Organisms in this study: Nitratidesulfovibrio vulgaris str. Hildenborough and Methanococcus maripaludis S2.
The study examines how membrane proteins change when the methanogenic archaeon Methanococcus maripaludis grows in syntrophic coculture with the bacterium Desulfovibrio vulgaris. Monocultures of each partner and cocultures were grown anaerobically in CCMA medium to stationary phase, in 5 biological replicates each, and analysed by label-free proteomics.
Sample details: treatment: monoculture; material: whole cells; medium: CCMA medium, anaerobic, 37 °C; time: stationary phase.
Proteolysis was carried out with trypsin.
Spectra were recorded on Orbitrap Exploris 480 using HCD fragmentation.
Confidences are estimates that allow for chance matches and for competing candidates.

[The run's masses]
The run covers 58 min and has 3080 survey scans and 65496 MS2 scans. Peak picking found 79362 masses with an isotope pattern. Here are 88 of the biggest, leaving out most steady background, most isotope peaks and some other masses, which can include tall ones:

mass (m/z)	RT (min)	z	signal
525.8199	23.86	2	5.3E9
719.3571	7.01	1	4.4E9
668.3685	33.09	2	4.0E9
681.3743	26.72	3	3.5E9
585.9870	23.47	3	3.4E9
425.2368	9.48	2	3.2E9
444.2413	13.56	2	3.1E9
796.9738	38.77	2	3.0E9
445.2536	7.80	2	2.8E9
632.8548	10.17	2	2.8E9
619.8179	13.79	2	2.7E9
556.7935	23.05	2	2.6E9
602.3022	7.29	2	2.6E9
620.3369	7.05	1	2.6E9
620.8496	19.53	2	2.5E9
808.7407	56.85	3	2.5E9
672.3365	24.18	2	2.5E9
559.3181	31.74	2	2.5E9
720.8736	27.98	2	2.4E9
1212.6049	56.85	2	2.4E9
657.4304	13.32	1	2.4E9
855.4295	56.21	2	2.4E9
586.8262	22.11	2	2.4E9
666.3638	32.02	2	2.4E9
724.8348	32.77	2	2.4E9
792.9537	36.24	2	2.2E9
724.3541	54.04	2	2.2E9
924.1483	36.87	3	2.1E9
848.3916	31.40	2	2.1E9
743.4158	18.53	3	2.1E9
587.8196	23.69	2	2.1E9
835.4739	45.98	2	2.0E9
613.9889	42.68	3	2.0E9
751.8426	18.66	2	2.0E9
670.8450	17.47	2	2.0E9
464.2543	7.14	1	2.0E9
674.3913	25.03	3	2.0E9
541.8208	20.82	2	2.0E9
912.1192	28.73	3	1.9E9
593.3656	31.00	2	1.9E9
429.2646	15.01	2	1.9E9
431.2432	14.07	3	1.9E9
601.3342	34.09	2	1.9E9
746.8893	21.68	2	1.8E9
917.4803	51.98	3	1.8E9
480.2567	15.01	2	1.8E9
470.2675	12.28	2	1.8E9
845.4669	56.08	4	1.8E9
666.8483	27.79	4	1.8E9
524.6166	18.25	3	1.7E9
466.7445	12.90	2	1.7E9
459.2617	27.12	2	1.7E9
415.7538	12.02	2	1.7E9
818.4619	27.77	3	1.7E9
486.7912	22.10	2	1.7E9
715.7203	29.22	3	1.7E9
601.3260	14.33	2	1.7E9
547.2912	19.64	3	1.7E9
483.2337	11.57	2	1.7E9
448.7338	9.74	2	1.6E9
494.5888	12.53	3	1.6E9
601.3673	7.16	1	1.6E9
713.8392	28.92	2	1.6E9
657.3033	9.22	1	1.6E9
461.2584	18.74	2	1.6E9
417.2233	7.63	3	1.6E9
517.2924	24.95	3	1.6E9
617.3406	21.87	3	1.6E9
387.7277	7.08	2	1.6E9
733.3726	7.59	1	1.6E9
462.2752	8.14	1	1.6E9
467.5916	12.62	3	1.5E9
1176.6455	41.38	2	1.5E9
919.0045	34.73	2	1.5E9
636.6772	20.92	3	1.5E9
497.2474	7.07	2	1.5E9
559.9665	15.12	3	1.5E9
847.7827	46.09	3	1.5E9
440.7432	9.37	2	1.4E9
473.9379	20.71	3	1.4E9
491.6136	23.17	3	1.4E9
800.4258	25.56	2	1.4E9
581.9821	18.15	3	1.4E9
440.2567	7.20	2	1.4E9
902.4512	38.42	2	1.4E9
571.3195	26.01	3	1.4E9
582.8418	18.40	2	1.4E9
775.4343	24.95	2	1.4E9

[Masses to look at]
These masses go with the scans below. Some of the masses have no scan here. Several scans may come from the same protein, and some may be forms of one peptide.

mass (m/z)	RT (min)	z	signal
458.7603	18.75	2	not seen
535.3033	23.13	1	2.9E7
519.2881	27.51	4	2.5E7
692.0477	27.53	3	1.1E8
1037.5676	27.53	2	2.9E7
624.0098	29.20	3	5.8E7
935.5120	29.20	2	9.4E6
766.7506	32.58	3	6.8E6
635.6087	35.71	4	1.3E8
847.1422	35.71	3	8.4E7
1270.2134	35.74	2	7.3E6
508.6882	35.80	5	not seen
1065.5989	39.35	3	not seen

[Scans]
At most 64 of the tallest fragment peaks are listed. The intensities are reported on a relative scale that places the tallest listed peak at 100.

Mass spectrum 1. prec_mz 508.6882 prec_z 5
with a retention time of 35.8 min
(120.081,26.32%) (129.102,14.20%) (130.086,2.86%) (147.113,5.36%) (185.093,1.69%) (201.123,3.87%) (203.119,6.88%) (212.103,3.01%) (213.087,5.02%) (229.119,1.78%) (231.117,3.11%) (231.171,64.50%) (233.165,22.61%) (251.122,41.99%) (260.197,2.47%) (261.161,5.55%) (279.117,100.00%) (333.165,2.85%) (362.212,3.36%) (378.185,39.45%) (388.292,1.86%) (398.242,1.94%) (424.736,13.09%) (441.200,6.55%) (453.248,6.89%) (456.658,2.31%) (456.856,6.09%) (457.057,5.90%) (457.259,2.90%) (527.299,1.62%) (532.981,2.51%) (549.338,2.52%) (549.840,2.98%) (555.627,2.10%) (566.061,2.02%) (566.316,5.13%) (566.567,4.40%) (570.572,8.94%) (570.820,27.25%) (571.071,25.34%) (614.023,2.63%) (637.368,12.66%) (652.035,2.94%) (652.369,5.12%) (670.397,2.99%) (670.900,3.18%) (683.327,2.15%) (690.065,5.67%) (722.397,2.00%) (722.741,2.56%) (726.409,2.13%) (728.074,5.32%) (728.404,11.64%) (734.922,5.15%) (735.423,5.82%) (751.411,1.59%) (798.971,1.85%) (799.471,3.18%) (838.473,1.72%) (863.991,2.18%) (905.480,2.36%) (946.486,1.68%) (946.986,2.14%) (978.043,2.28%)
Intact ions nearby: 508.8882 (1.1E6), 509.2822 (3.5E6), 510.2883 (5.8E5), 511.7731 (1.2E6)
Peptide call: FLPDIDLEKEEIPREVLDKIK - firm, 99%
Ion assignments: 120.081 immonium F, 129.102 y1-H2O, 130.086 y1-NH3, 147.113 y1, 233.165 a2, 260.197 y2, 261.161 b2, 388.292 y3, 456.658 y19 5+, 456.856 y19 5+ 13C, 457.057 y19 5+ 13C2, 457.259 y19 5+ 13C3, 532.981 y13 3+, 549.338 y9 2+, 549.840 y9 2+ 13C, 652.035 y16 3+, 652.369 y16 3+ 13C, 670.397 y11 2+, 670.900 y11 2+ 13C, 726.409 y12-NH3 2+, 728.074 y18 3+, 728.404 y18 3+ 13C, 734.922 y12 2+, 735.423 y12 2+ 13C, 798.971 y13 2+, 799.471 y13 2+ 13C

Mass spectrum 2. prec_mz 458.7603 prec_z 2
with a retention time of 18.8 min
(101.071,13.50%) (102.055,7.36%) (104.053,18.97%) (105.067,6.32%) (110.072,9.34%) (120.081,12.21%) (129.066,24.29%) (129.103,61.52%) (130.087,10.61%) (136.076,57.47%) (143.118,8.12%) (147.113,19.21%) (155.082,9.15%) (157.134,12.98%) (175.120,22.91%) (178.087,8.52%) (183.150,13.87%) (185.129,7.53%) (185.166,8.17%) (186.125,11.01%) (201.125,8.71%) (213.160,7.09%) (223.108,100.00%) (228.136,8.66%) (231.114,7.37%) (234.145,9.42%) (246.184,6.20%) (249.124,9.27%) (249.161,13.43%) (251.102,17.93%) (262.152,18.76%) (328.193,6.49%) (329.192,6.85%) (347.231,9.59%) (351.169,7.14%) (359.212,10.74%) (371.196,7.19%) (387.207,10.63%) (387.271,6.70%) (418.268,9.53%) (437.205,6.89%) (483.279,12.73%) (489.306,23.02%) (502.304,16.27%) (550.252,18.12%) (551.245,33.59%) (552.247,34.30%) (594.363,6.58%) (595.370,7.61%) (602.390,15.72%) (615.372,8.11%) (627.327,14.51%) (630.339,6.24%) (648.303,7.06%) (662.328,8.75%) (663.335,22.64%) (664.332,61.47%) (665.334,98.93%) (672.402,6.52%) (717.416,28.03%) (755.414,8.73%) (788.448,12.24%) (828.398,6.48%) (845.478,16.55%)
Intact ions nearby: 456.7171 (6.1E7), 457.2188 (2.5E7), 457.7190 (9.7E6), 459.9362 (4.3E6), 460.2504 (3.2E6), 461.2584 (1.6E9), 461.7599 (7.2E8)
Peptide call: AGADLAALSK - firm, 99%
Ion assignments: 101.071 a2, 129.066 b2, 129.103 y1-H2O, 130.087 y1-NH3, 147.113 y1, 234.145 y2, 347.231 y3, 359.212 y7 2+, 418.268 y4, 489.306 y5, 602.390 y6, 717.416 y7, 788.448 y8, 845.478 y9

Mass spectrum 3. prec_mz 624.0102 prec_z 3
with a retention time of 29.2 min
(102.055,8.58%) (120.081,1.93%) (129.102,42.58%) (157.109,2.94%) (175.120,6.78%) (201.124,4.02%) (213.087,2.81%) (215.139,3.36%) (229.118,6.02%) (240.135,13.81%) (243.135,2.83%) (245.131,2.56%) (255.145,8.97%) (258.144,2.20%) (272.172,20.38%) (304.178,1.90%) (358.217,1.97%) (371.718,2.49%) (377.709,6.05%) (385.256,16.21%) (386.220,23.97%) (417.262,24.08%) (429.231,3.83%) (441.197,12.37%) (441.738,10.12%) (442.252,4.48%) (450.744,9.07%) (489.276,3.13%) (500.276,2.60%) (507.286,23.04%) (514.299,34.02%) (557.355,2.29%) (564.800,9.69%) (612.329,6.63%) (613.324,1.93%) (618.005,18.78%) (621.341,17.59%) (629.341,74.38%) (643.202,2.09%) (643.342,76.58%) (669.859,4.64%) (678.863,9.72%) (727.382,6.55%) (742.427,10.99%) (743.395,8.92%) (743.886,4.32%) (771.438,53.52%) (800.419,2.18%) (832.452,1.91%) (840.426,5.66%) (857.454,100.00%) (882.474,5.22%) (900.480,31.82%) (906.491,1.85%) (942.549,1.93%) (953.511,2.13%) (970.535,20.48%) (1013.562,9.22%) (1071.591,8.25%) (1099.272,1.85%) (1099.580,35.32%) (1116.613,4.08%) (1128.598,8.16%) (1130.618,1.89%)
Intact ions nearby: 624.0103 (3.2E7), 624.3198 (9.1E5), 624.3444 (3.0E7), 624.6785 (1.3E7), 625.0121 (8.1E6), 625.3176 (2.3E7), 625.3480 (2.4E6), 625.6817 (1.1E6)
Peptide call: RFLPDIDLEKEEIPR - firm, 99%
Ion assignments: 102.055 immonium E, 120.081 immonium F, 157.109 y1-H2O, 175.120 y1, 201.124 int(DI-CO), 213.087 int(PD), 215.139 int(LE-CO), 229.118 int(DI), 240.135 int(EK-H2O), 243.135 int(LE), 255.145 y2-NH3, 258.144 int(EK), 272.172 y2, 304.178 b2, 371.718 b6 2+, 377.709 y6-NH3 2+, 385.256 y3, 386.220 y6 2+, 417.262 b3, 429.231 b7 2+, 441.197 int(PDID), 441.738 y7-H2O 2+, 450.744 y7 2+, 500.276 int(LEKE), 507.286 y8 2+, 514.299 y4, 564.800 y9 2+, 618.005 precursor-H2O 3+, 621.341 y10 2+, 629.341 b5, 643.342 y5, 669.859 b11-H2O 2+, 678.863 b11 2+, 727.382 y12 2+, 742.427 b6, 771.438 y6, 840.426 b7-NH3, 857.454 b7, 882.474 y7-H2O, 900.480 y7, 942.549 a8, 953.511 b8-NH3, 970.535 b8, 1013.562 y8, 1071.591 a9, 1099.580 b9, 1128.598 y9

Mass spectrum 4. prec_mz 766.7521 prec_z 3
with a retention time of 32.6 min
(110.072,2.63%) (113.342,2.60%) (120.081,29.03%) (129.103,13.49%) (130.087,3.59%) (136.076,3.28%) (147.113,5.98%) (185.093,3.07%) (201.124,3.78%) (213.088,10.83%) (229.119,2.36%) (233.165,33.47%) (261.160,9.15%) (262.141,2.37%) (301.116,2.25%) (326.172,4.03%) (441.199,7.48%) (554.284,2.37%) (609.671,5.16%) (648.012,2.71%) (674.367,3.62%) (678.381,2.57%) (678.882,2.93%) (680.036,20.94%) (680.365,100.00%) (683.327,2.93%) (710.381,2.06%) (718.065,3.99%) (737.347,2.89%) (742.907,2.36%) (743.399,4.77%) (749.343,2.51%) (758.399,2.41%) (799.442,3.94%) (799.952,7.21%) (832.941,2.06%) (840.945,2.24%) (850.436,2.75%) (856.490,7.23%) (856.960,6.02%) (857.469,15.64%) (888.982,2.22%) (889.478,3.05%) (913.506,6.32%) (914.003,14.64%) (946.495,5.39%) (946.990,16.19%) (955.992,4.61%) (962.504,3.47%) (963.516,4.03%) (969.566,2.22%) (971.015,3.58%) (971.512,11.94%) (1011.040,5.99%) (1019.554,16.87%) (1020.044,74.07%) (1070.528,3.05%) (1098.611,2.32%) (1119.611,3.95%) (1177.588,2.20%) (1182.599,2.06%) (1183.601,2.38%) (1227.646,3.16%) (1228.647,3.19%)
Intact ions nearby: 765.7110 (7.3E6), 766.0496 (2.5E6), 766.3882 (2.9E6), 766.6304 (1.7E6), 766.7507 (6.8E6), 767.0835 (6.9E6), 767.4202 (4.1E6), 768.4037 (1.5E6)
Against scan 1, this peptide measures about 241.17 Da lighter. Shared peaks include that scan's b2 and y1. Moved by the same mass, divided by the ion's charge: that scan's y13 2+ to 678.381 (y11 2+ here).
Peptide call: FLPDIDLEKEEIPREVLDK - firm, 99%
Ion assignments: 120.081 immonium F, 129.103 y1-H2O, 130.087 y1-NH3, 147.113 y1, 233.165 a2, 261.160 b2, 262.141 y2, 326.172 int(LPD), 441.199 int(PDID), 554.284 int(PDIDL), 678.381 y11 2+, 678.882 y11 2+ 13C, 683.327 b6-H2O, 710.381 int(PREVLD), 742.907 y12 2+, 799.442 y13 2+, 856.490 y7, 856.960 y14 2+, 913.506 y15 2+, 962.504 b16 2+, 969.566 y8, 971.015 y16 2+, 1011.040 y17-NH3 2+, 1019.554 y17 2+, 1098.611 y9, 1182.599 b10-H2O, 1183.601 b10-NH3, 1227.646 y10, 1228.647 y10 13C

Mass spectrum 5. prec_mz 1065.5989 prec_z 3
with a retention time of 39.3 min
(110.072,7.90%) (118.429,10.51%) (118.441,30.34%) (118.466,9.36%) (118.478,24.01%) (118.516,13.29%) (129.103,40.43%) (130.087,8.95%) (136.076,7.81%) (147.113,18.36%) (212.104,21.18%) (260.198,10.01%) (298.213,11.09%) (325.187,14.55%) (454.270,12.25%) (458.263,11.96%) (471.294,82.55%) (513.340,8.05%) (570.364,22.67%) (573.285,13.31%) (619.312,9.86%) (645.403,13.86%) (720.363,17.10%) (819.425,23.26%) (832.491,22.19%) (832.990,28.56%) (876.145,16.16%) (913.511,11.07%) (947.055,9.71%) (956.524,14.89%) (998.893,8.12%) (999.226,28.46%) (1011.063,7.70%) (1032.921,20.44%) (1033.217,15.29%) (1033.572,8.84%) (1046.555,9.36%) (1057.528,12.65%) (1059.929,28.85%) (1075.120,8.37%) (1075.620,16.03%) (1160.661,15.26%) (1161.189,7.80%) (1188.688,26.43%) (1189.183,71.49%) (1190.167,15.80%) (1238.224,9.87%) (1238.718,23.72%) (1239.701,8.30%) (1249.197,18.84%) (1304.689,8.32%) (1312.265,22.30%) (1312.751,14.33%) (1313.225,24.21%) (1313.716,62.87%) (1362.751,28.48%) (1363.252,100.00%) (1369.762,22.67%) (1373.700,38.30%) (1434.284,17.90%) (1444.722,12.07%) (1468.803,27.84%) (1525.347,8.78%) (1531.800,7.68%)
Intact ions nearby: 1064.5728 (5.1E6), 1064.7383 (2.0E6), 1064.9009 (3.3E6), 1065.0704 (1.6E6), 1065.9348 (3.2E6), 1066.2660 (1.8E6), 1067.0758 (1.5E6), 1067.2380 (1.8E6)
Peptide call: VTKEDFVGGLKEVEPSALREVLVEVPNIK - good, 90%
Ion assignments: 129.103 y1-H2O, 130.087 y1-NH3, 147.113 y1, 260.198 y2, 325.187 int(PNI), 454.270 y4-NH3, 458.263 b4, 471.294 y4, 570.364 y5, 573.285 b5, 720.363 b6, 819.425 b7, 832.491 y15 2+, 832.990 y15 2+ 13C, 998.893 y27 3+, 1011.063 y18 2+, 1046.555 b10, 1059.929 precursor-NH3 3+, 1075.120 y19 2+, 1075.620 y19 2+ 13C, 1188.688 y22 2+, 1189.183 y22 2+ 13C, 1190.167 b22-H2O 2+, 1238.224 y23 2+, 1238.718 y23 2+ 13C, 1239.701 b23-H2O 2+, 1304.689 b24-NH3 2+, 1313.225 b24 2+, 1313.716 b24 2+ 13C, 1362.751 b25 2+, 1531.800 b14

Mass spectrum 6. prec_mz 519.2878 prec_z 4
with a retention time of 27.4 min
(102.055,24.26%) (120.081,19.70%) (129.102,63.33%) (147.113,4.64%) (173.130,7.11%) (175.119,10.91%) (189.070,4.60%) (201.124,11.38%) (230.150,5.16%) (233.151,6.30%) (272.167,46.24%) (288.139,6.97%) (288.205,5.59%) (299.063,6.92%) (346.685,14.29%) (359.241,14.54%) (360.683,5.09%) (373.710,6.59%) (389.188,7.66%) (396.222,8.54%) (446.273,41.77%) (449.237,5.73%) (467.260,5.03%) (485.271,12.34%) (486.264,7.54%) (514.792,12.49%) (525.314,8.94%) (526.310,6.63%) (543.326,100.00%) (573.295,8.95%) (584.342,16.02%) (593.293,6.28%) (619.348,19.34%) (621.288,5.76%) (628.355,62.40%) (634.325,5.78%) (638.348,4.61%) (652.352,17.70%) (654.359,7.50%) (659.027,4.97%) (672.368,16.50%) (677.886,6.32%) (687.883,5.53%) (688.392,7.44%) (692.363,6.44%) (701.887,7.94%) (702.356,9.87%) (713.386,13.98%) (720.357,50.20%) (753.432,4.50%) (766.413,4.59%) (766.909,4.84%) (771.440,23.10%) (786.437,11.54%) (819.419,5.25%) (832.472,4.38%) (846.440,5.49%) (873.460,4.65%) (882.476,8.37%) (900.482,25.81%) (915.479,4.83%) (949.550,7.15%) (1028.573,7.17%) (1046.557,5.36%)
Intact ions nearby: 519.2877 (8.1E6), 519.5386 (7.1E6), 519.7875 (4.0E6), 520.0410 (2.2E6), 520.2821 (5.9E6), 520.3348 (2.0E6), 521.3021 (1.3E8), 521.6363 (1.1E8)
Against scan 5, the neutral mass is about 1120.65 Da lighter. The peaks in common include that scan's b5, b6, b7 and b10. Moved by the same mass, divided by the ion's charge: that scan's y15 2+ to 272.167 (y5 2+ here), y19 2+ to 514.792 (y9 2+ here), y22 2+ to 628.355 (y12 2+ here), y23 2+ to 677.886 (y13 2+ here).
Peptide call: VTKEDFVGGLKEVEPSALR - firm, 99%
Ion assignments: 102.055 immonium E, 120.081 immonium F, 173.130 a2, 175.119 y1, 201.124 b2, 230.150 int(TK), 272.167 y5 2+, 288.205 y2, 359.241 y3, 360.683 b6 2+, 446.273 y4, 514.792 y9 2+, 525.314 y5-H2O, 543.326 y5, 573.295 b5, 619.348 y12-H2O 2+, 628.355 y12 2+, 652.352 b12 2+, 654.359 y6-H2O, 659.027 y18 3+, 672.368 y6, 677.886 y13 2+, 692.363 a6, 701.887 b13 2+, 702.356 b6-H2O, 720.357 b6, 753.432 y7-H2O, 766.413 b14 2+, 766.909 b14 2+ 13C, 771.440 y7, 819.419 b7, 873.460 y16 2+, 882.476 y8-H2O, 900.482 y8, 1028.573 y9, 1046.557 b10

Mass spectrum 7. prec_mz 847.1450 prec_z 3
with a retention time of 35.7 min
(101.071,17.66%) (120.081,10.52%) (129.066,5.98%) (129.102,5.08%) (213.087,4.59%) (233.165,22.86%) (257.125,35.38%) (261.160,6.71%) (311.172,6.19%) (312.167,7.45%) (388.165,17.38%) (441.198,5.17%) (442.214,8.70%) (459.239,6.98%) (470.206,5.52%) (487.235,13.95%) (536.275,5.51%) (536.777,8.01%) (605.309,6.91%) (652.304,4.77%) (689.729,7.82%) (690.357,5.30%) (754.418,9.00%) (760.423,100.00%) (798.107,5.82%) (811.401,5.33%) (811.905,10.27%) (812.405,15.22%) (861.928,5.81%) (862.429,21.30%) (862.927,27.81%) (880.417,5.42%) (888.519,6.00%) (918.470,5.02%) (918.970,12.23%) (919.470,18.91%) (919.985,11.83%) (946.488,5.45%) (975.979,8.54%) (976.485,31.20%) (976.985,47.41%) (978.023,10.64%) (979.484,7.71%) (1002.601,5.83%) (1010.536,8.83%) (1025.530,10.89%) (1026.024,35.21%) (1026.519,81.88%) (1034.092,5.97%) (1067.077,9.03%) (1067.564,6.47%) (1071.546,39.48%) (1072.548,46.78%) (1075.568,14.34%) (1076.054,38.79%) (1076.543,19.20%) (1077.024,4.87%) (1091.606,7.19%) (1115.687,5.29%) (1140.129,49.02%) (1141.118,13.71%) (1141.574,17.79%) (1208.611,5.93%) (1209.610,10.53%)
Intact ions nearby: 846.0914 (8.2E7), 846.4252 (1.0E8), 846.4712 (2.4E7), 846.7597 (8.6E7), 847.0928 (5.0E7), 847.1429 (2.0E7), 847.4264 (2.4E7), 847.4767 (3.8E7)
Compared with scan 4, this peptide measures about 241.18 Da heavier. Recurring here: scan 4's b2. Moved by the same mass, divided by the ion's charge: that scan's y15 2+ to 1034.092 (y17 2+ here), y16 2+ to 1091.606 (y18 2+ here), y17 2+ to 1140.129 (y19 2+ here).
Peptide call: FLPDIDLEKEEIPREVLDKIK - tentative, 60%
Ion assignments: 120.081 immonium F, 129.102 y1-H2O, 233.165 a2, 261.160 b2, 760.423 y19 3+, 1010.536 b17-NH3 2+, 1034.092 y17 2+, 1067.564 b18-H2O 2+, 1091.606 y18 2+, 1140.129 y19 2+
Further peaks fit a co-eluting peptide: AGQMVVDITGGEGIHPPNLMVGGMR/3 at m/z 846.08, with 129.066 b2, 257.125 b3, 388.165 b4, 487.235 b5, 1071.546 y10, 1208.611 y11

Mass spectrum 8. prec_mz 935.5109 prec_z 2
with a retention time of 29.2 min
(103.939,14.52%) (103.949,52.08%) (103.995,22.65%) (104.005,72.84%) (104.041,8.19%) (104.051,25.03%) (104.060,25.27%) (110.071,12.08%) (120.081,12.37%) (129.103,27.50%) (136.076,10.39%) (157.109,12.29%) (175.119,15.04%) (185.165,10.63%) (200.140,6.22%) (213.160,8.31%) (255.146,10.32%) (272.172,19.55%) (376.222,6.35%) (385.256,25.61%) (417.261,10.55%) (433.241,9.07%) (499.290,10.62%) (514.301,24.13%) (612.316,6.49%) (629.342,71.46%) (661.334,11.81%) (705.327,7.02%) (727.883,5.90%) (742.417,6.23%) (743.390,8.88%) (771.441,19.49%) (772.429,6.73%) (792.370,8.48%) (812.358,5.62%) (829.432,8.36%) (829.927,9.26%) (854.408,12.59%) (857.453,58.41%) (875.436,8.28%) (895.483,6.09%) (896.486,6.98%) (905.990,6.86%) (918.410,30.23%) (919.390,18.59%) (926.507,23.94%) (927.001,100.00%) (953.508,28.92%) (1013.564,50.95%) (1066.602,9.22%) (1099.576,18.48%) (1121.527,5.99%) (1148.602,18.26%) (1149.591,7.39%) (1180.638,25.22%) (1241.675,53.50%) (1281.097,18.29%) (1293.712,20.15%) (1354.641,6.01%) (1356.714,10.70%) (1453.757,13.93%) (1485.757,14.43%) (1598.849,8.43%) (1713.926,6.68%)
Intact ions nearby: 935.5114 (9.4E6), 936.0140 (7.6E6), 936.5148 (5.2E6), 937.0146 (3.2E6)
Same neutral mass as scan 3, at another charge and at about the same time. The peaks in common include scan 3's b7, b9, y1, y2, y3, y4, y6 and y8.
Peptide call: RFLPDIDLEKEEIPR - firm, 99%
Ion assignments: 120.081 immonium F, 157.109 y1-H2O, 175.119 y1, 255.146 y2-NH3, 272.172 y2, 385.256 y3, 417.261 b3, 514.301 y4, 612.316 b5-NH3, 629.342 b5, 742.417 b6, 743.390 b12 2+, 771.441 y6, 857.453 b7, 926.507 precursor-H2O 2+, 927.001 precursor-NH3 2+, 953.508 b8-NH3, 1013.564 y8, 1099.576 b9, 1241.675 y10, 1356.714 b11, 1453.757 y12, 1485.757 b12, 1598.849 b13, 1713.926 y14

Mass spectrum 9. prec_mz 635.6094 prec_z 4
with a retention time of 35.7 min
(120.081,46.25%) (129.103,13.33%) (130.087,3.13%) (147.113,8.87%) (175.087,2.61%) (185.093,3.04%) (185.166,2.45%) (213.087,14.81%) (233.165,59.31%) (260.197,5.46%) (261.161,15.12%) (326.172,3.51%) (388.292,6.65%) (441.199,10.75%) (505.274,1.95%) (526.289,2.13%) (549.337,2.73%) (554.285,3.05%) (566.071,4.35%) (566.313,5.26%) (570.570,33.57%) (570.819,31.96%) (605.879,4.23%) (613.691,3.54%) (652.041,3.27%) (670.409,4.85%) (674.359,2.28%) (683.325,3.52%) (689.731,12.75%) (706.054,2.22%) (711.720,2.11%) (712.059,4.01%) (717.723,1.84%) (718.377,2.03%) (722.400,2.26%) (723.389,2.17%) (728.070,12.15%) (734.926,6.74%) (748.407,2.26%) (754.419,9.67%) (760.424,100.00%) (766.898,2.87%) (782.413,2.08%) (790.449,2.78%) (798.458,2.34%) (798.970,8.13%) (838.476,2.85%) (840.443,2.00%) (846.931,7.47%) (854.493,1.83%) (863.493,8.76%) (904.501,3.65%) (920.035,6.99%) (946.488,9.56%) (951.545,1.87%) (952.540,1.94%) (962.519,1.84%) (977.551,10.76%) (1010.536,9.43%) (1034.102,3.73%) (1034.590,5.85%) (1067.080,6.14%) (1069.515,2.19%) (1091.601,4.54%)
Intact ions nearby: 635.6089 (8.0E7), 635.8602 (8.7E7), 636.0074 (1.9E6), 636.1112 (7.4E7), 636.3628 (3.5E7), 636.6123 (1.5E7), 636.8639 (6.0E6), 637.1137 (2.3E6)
The same neutral mass as scan 1, at another charge and at about the same time. Shared peaks include that scan's y2, y3, y9 2+, y11 2+, y12 2+, y13 2+, y16 3+ and y18 3+.
Peptide call: FLPDIDLEKEEIPREVLDKIK - firm, 99%
Ion assignments: 120.081 immonium F, 129.103 y1-H2O, 130.087 y1-NH3, 147.113 y1, 185.093 int(PD-CO), 213.087 int(PD), 233.165 a2, 260.197 y2, 261.161 b2, 326.172 int(LPD), 388.292 y3, 441.199 int(PDID), 549.337 y9 2+, 554.285 int(PDIDL), 570.570 y19 4+, 570.819 y19 4+ 13C, 605.879 y10 2+, 613.691 y15 3+, 652.041 y16 3+, 670.409 y11 2+, 683.325 int(PDIDLE), 689.731 y17 3+, 728.070 y18 3+, 734.926 y12 2+, 760.424 y19 3+, 790.449 y13-NH3 2+, 798.970 y13 2+, 854.493 y14-H2O 2+, 863.493 y14 2+, 920.035 y15 2+, 962.519 b16 2+, 977.551 y16 2+, 1010.536 b17-NH3 2+, 1034.102 y17 2+, 1091.601 y18 2+

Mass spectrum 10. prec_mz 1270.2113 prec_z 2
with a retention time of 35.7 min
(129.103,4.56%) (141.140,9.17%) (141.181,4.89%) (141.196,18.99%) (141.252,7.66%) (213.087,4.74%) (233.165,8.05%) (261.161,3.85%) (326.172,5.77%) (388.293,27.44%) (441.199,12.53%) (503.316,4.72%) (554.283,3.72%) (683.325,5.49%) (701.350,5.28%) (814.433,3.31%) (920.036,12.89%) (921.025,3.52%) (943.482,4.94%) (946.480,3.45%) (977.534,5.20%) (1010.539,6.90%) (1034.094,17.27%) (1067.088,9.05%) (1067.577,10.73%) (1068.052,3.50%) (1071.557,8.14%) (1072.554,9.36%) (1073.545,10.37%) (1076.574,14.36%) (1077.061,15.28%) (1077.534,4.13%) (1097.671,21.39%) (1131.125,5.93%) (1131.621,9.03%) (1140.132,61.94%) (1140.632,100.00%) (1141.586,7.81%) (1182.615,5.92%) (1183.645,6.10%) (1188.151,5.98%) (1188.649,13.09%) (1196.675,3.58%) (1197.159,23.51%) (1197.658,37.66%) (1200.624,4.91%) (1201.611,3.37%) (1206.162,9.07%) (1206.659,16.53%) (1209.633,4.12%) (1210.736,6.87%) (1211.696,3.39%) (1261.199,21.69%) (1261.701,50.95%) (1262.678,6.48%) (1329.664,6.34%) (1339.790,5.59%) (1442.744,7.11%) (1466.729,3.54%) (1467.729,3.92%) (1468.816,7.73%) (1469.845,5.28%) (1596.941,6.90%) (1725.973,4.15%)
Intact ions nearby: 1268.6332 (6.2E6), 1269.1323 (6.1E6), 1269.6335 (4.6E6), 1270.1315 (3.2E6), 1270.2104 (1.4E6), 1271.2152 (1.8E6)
Same neutral mass as scan 9, at another charge and at about the same time. The peaks in common include that scan's b2, y3, y15 2+, y16 2+ and y17 2+.
Peptide call: FLPDIDLEKEEIPREVLDKIK - firm, 99%
Ion assignments: 129.103 y1-H2O, 213.087 int(PD), 233.165 a2, 261.161 b2, 326.172 int(LPD), 388.293 y3, 441.199 int(PDID), 503.316 y4, 554.283 int(PDIDL), 683.325 int(PDIDLE), 701.350 b6, 814.433 b7, 920.036 y15 2+, 943.482 b8, 977.534 y16 2+, 1010.539 b17-NH3 2+, 1034.094 y17 2+, 1067.577 b18-H2O 2+, 1068.052 b18-NH3 2+, 1071.557 b9, 1072.554 b9 13C, 1076.574 b18 2+, 1097.671 y9, 1131.125 y19-H2O 2+, 1131.621 b19-H2O 2+, 1140.132 y19 2+, 1140.632 b19 2+, 1182.615 b10-H2O, 1188.151 b20-H2O 2+, 1188.649 b20-NH3 2+, 1196.675 y20 2+, 1197.159 b20 2+, 1197.658 b20 2+ 13C, 1200.624 b10, 1210.736 y10, 1261.199 precursor-H2O 2+, 1261.701 precursor-NH3 2+, 1329.664 b11, 1339.790 y11, 1442.744 b12, 1468.816 y12, 1596.941 y13, 1725.973 y14

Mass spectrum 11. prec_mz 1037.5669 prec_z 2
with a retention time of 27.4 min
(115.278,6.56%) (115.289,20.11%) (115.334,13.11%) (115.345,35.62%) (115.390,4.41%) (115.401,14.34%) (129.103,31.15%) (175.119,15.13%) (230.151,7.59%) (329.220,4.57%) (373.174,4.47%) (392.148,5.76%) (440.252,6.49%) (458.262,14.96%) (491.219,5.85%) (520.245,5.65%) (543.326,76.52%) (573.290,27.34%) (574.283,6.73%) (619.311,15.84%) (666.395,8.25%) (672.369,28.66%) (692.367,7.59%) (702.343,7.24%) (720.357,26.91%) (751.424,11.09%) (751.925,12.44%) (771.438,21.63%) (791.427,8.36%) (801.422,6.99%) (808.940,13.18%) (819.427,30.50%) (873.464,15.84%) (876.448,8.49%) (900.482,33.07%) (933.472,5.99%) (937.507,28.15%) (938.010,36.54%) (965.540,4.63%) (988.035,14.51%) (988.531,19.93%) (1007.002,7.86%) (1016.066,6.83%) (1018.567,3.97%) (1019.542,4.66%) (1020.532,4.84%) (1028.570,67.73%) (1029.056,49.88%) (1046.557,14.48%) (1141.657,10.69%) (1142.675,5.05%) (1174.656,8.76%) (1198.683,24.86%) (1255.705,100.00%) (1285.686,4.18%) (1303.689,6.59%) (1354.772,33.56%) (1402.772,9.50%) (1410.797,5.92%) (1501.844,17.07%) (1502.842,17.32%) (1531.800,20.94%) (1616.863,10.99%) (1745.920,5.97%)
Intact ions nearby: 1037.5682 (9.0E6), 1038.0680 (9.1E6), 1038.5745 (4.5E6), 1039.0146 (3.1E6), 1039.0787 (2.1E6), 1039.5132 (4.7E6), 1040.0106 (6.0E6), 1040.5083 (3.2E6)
The same neutral mass as scan 6, at another charge and at about the same time. Shared peaks include that scan's b10, y1, y5, y6, y7, y8, y9 and y16 2+.
Peptide call: VTKEDFVGGLKEVEPSALR - firm, 99%
Ion assignments: 175.119 y1, 230.151 int(TK), 329.220 b3, 373.174 int(KED), 392.148 int(EDF), 440.252 b4-H2O, 458.262 b4, 491.219 int(EDFV), 520.245 int(KEDF), 543.326 y5, 573.290 b5, 672.369 y6, 692.367 a6, 702.343 b6-H2O, 720.357 b6, 751.424 y14 2+, 751.925 y14 2+ 13C, 771.438 y7, 791.427 a7, 801.422 b7-H2O, 808.940 y15 2+, 819.427 b7, 873.464 y16 2+, 876.448 b8, 900.482 y8, 933.472 b9, 937.507 y17 2+, 938.010 y17 2+ 13C, 988.035 y18 2+, 988.531 y18 2+ 13C, 1018.567 a10, 1028.570 y9, 1029.056 precursor-NH3 2+, 1046.557 b10, 1141.657 y10, 1174.656 b11, 1198.683 y11, 1255.705 y12, 1285.686 b12-H2O, 1303.689 b12, 1354.772 y13, 1402.772 b13, 1501.844 y14, 1502.842 y14 13C, 1531.800 b14, 1616.863 y15, 1745.920 y16

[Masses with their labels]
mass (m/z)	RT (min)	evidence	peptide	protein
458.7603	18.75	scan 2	AGADLAALSK	CDC48 cell division cycle protein family member (Q6M0U2)
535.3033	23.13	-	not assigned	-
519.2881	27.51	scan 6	VTKEDFVGGLKEVEPSALR	CDC48 cell division cycle protein family member (Q6M0U2)
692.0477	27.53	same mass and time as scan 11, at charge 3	VTKEDFVGGLKEVEPSALR	CDC48 cell division cycle protein family member (Q6M0U2)
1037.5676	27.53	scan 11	VTKEDFVGGLKEVEPSALR	CDC48 cell division cycle protein family member (Q6M0U2)
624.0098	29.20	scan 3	RFLPDIDLEKEEIPR	CDC48 cell division cycle protein family member (Q6M0U2)
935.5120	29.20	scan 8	RFLPDIDLEKEEIPR	CDC48 cell division cycle protein family member (Q6M0U2)
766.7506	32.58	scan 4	FLPDIDLEKEEIPREVLDK	CDC48 cell division cycle protein family member (Q6M0U2)
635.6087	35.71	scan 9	FLPDIDLEKEEIPREVLDKIK	CDC48 cell division cycle protein family member (Q6M0U2)
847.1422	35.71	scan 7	FLPDIDLEKEEIPREVLDKIK (uncertain)	CDC48 cell division cycle protein family member (Q6M0U2), if the peptide is right
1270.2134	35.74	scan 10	FLPDIDLEKEEIPREVLDKIK	CDC48 cell division cycle protein family member (Q6M0U2)
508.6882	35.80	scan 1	FLPDIDLEKEEIPREVLDKIK	CDC48 cell division cycle protein family member (Q6M0U2)
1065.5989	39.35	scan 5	VTKEDFVGGLKEVEPSALREVLVEVPNIK	CDC48 cell division cycle protein family member (Q6M0U2)

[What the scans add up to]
- Scans 1, 2, 3, 4, 5, 6, 8, 9, 10 and 11: 6 peptides of CDC48 cell division cycle protein family member (MMP0176, Q6M0U2). These scans cover residues 437-446 and 455-505 of its 788 residues. Scan 7 may belong here too.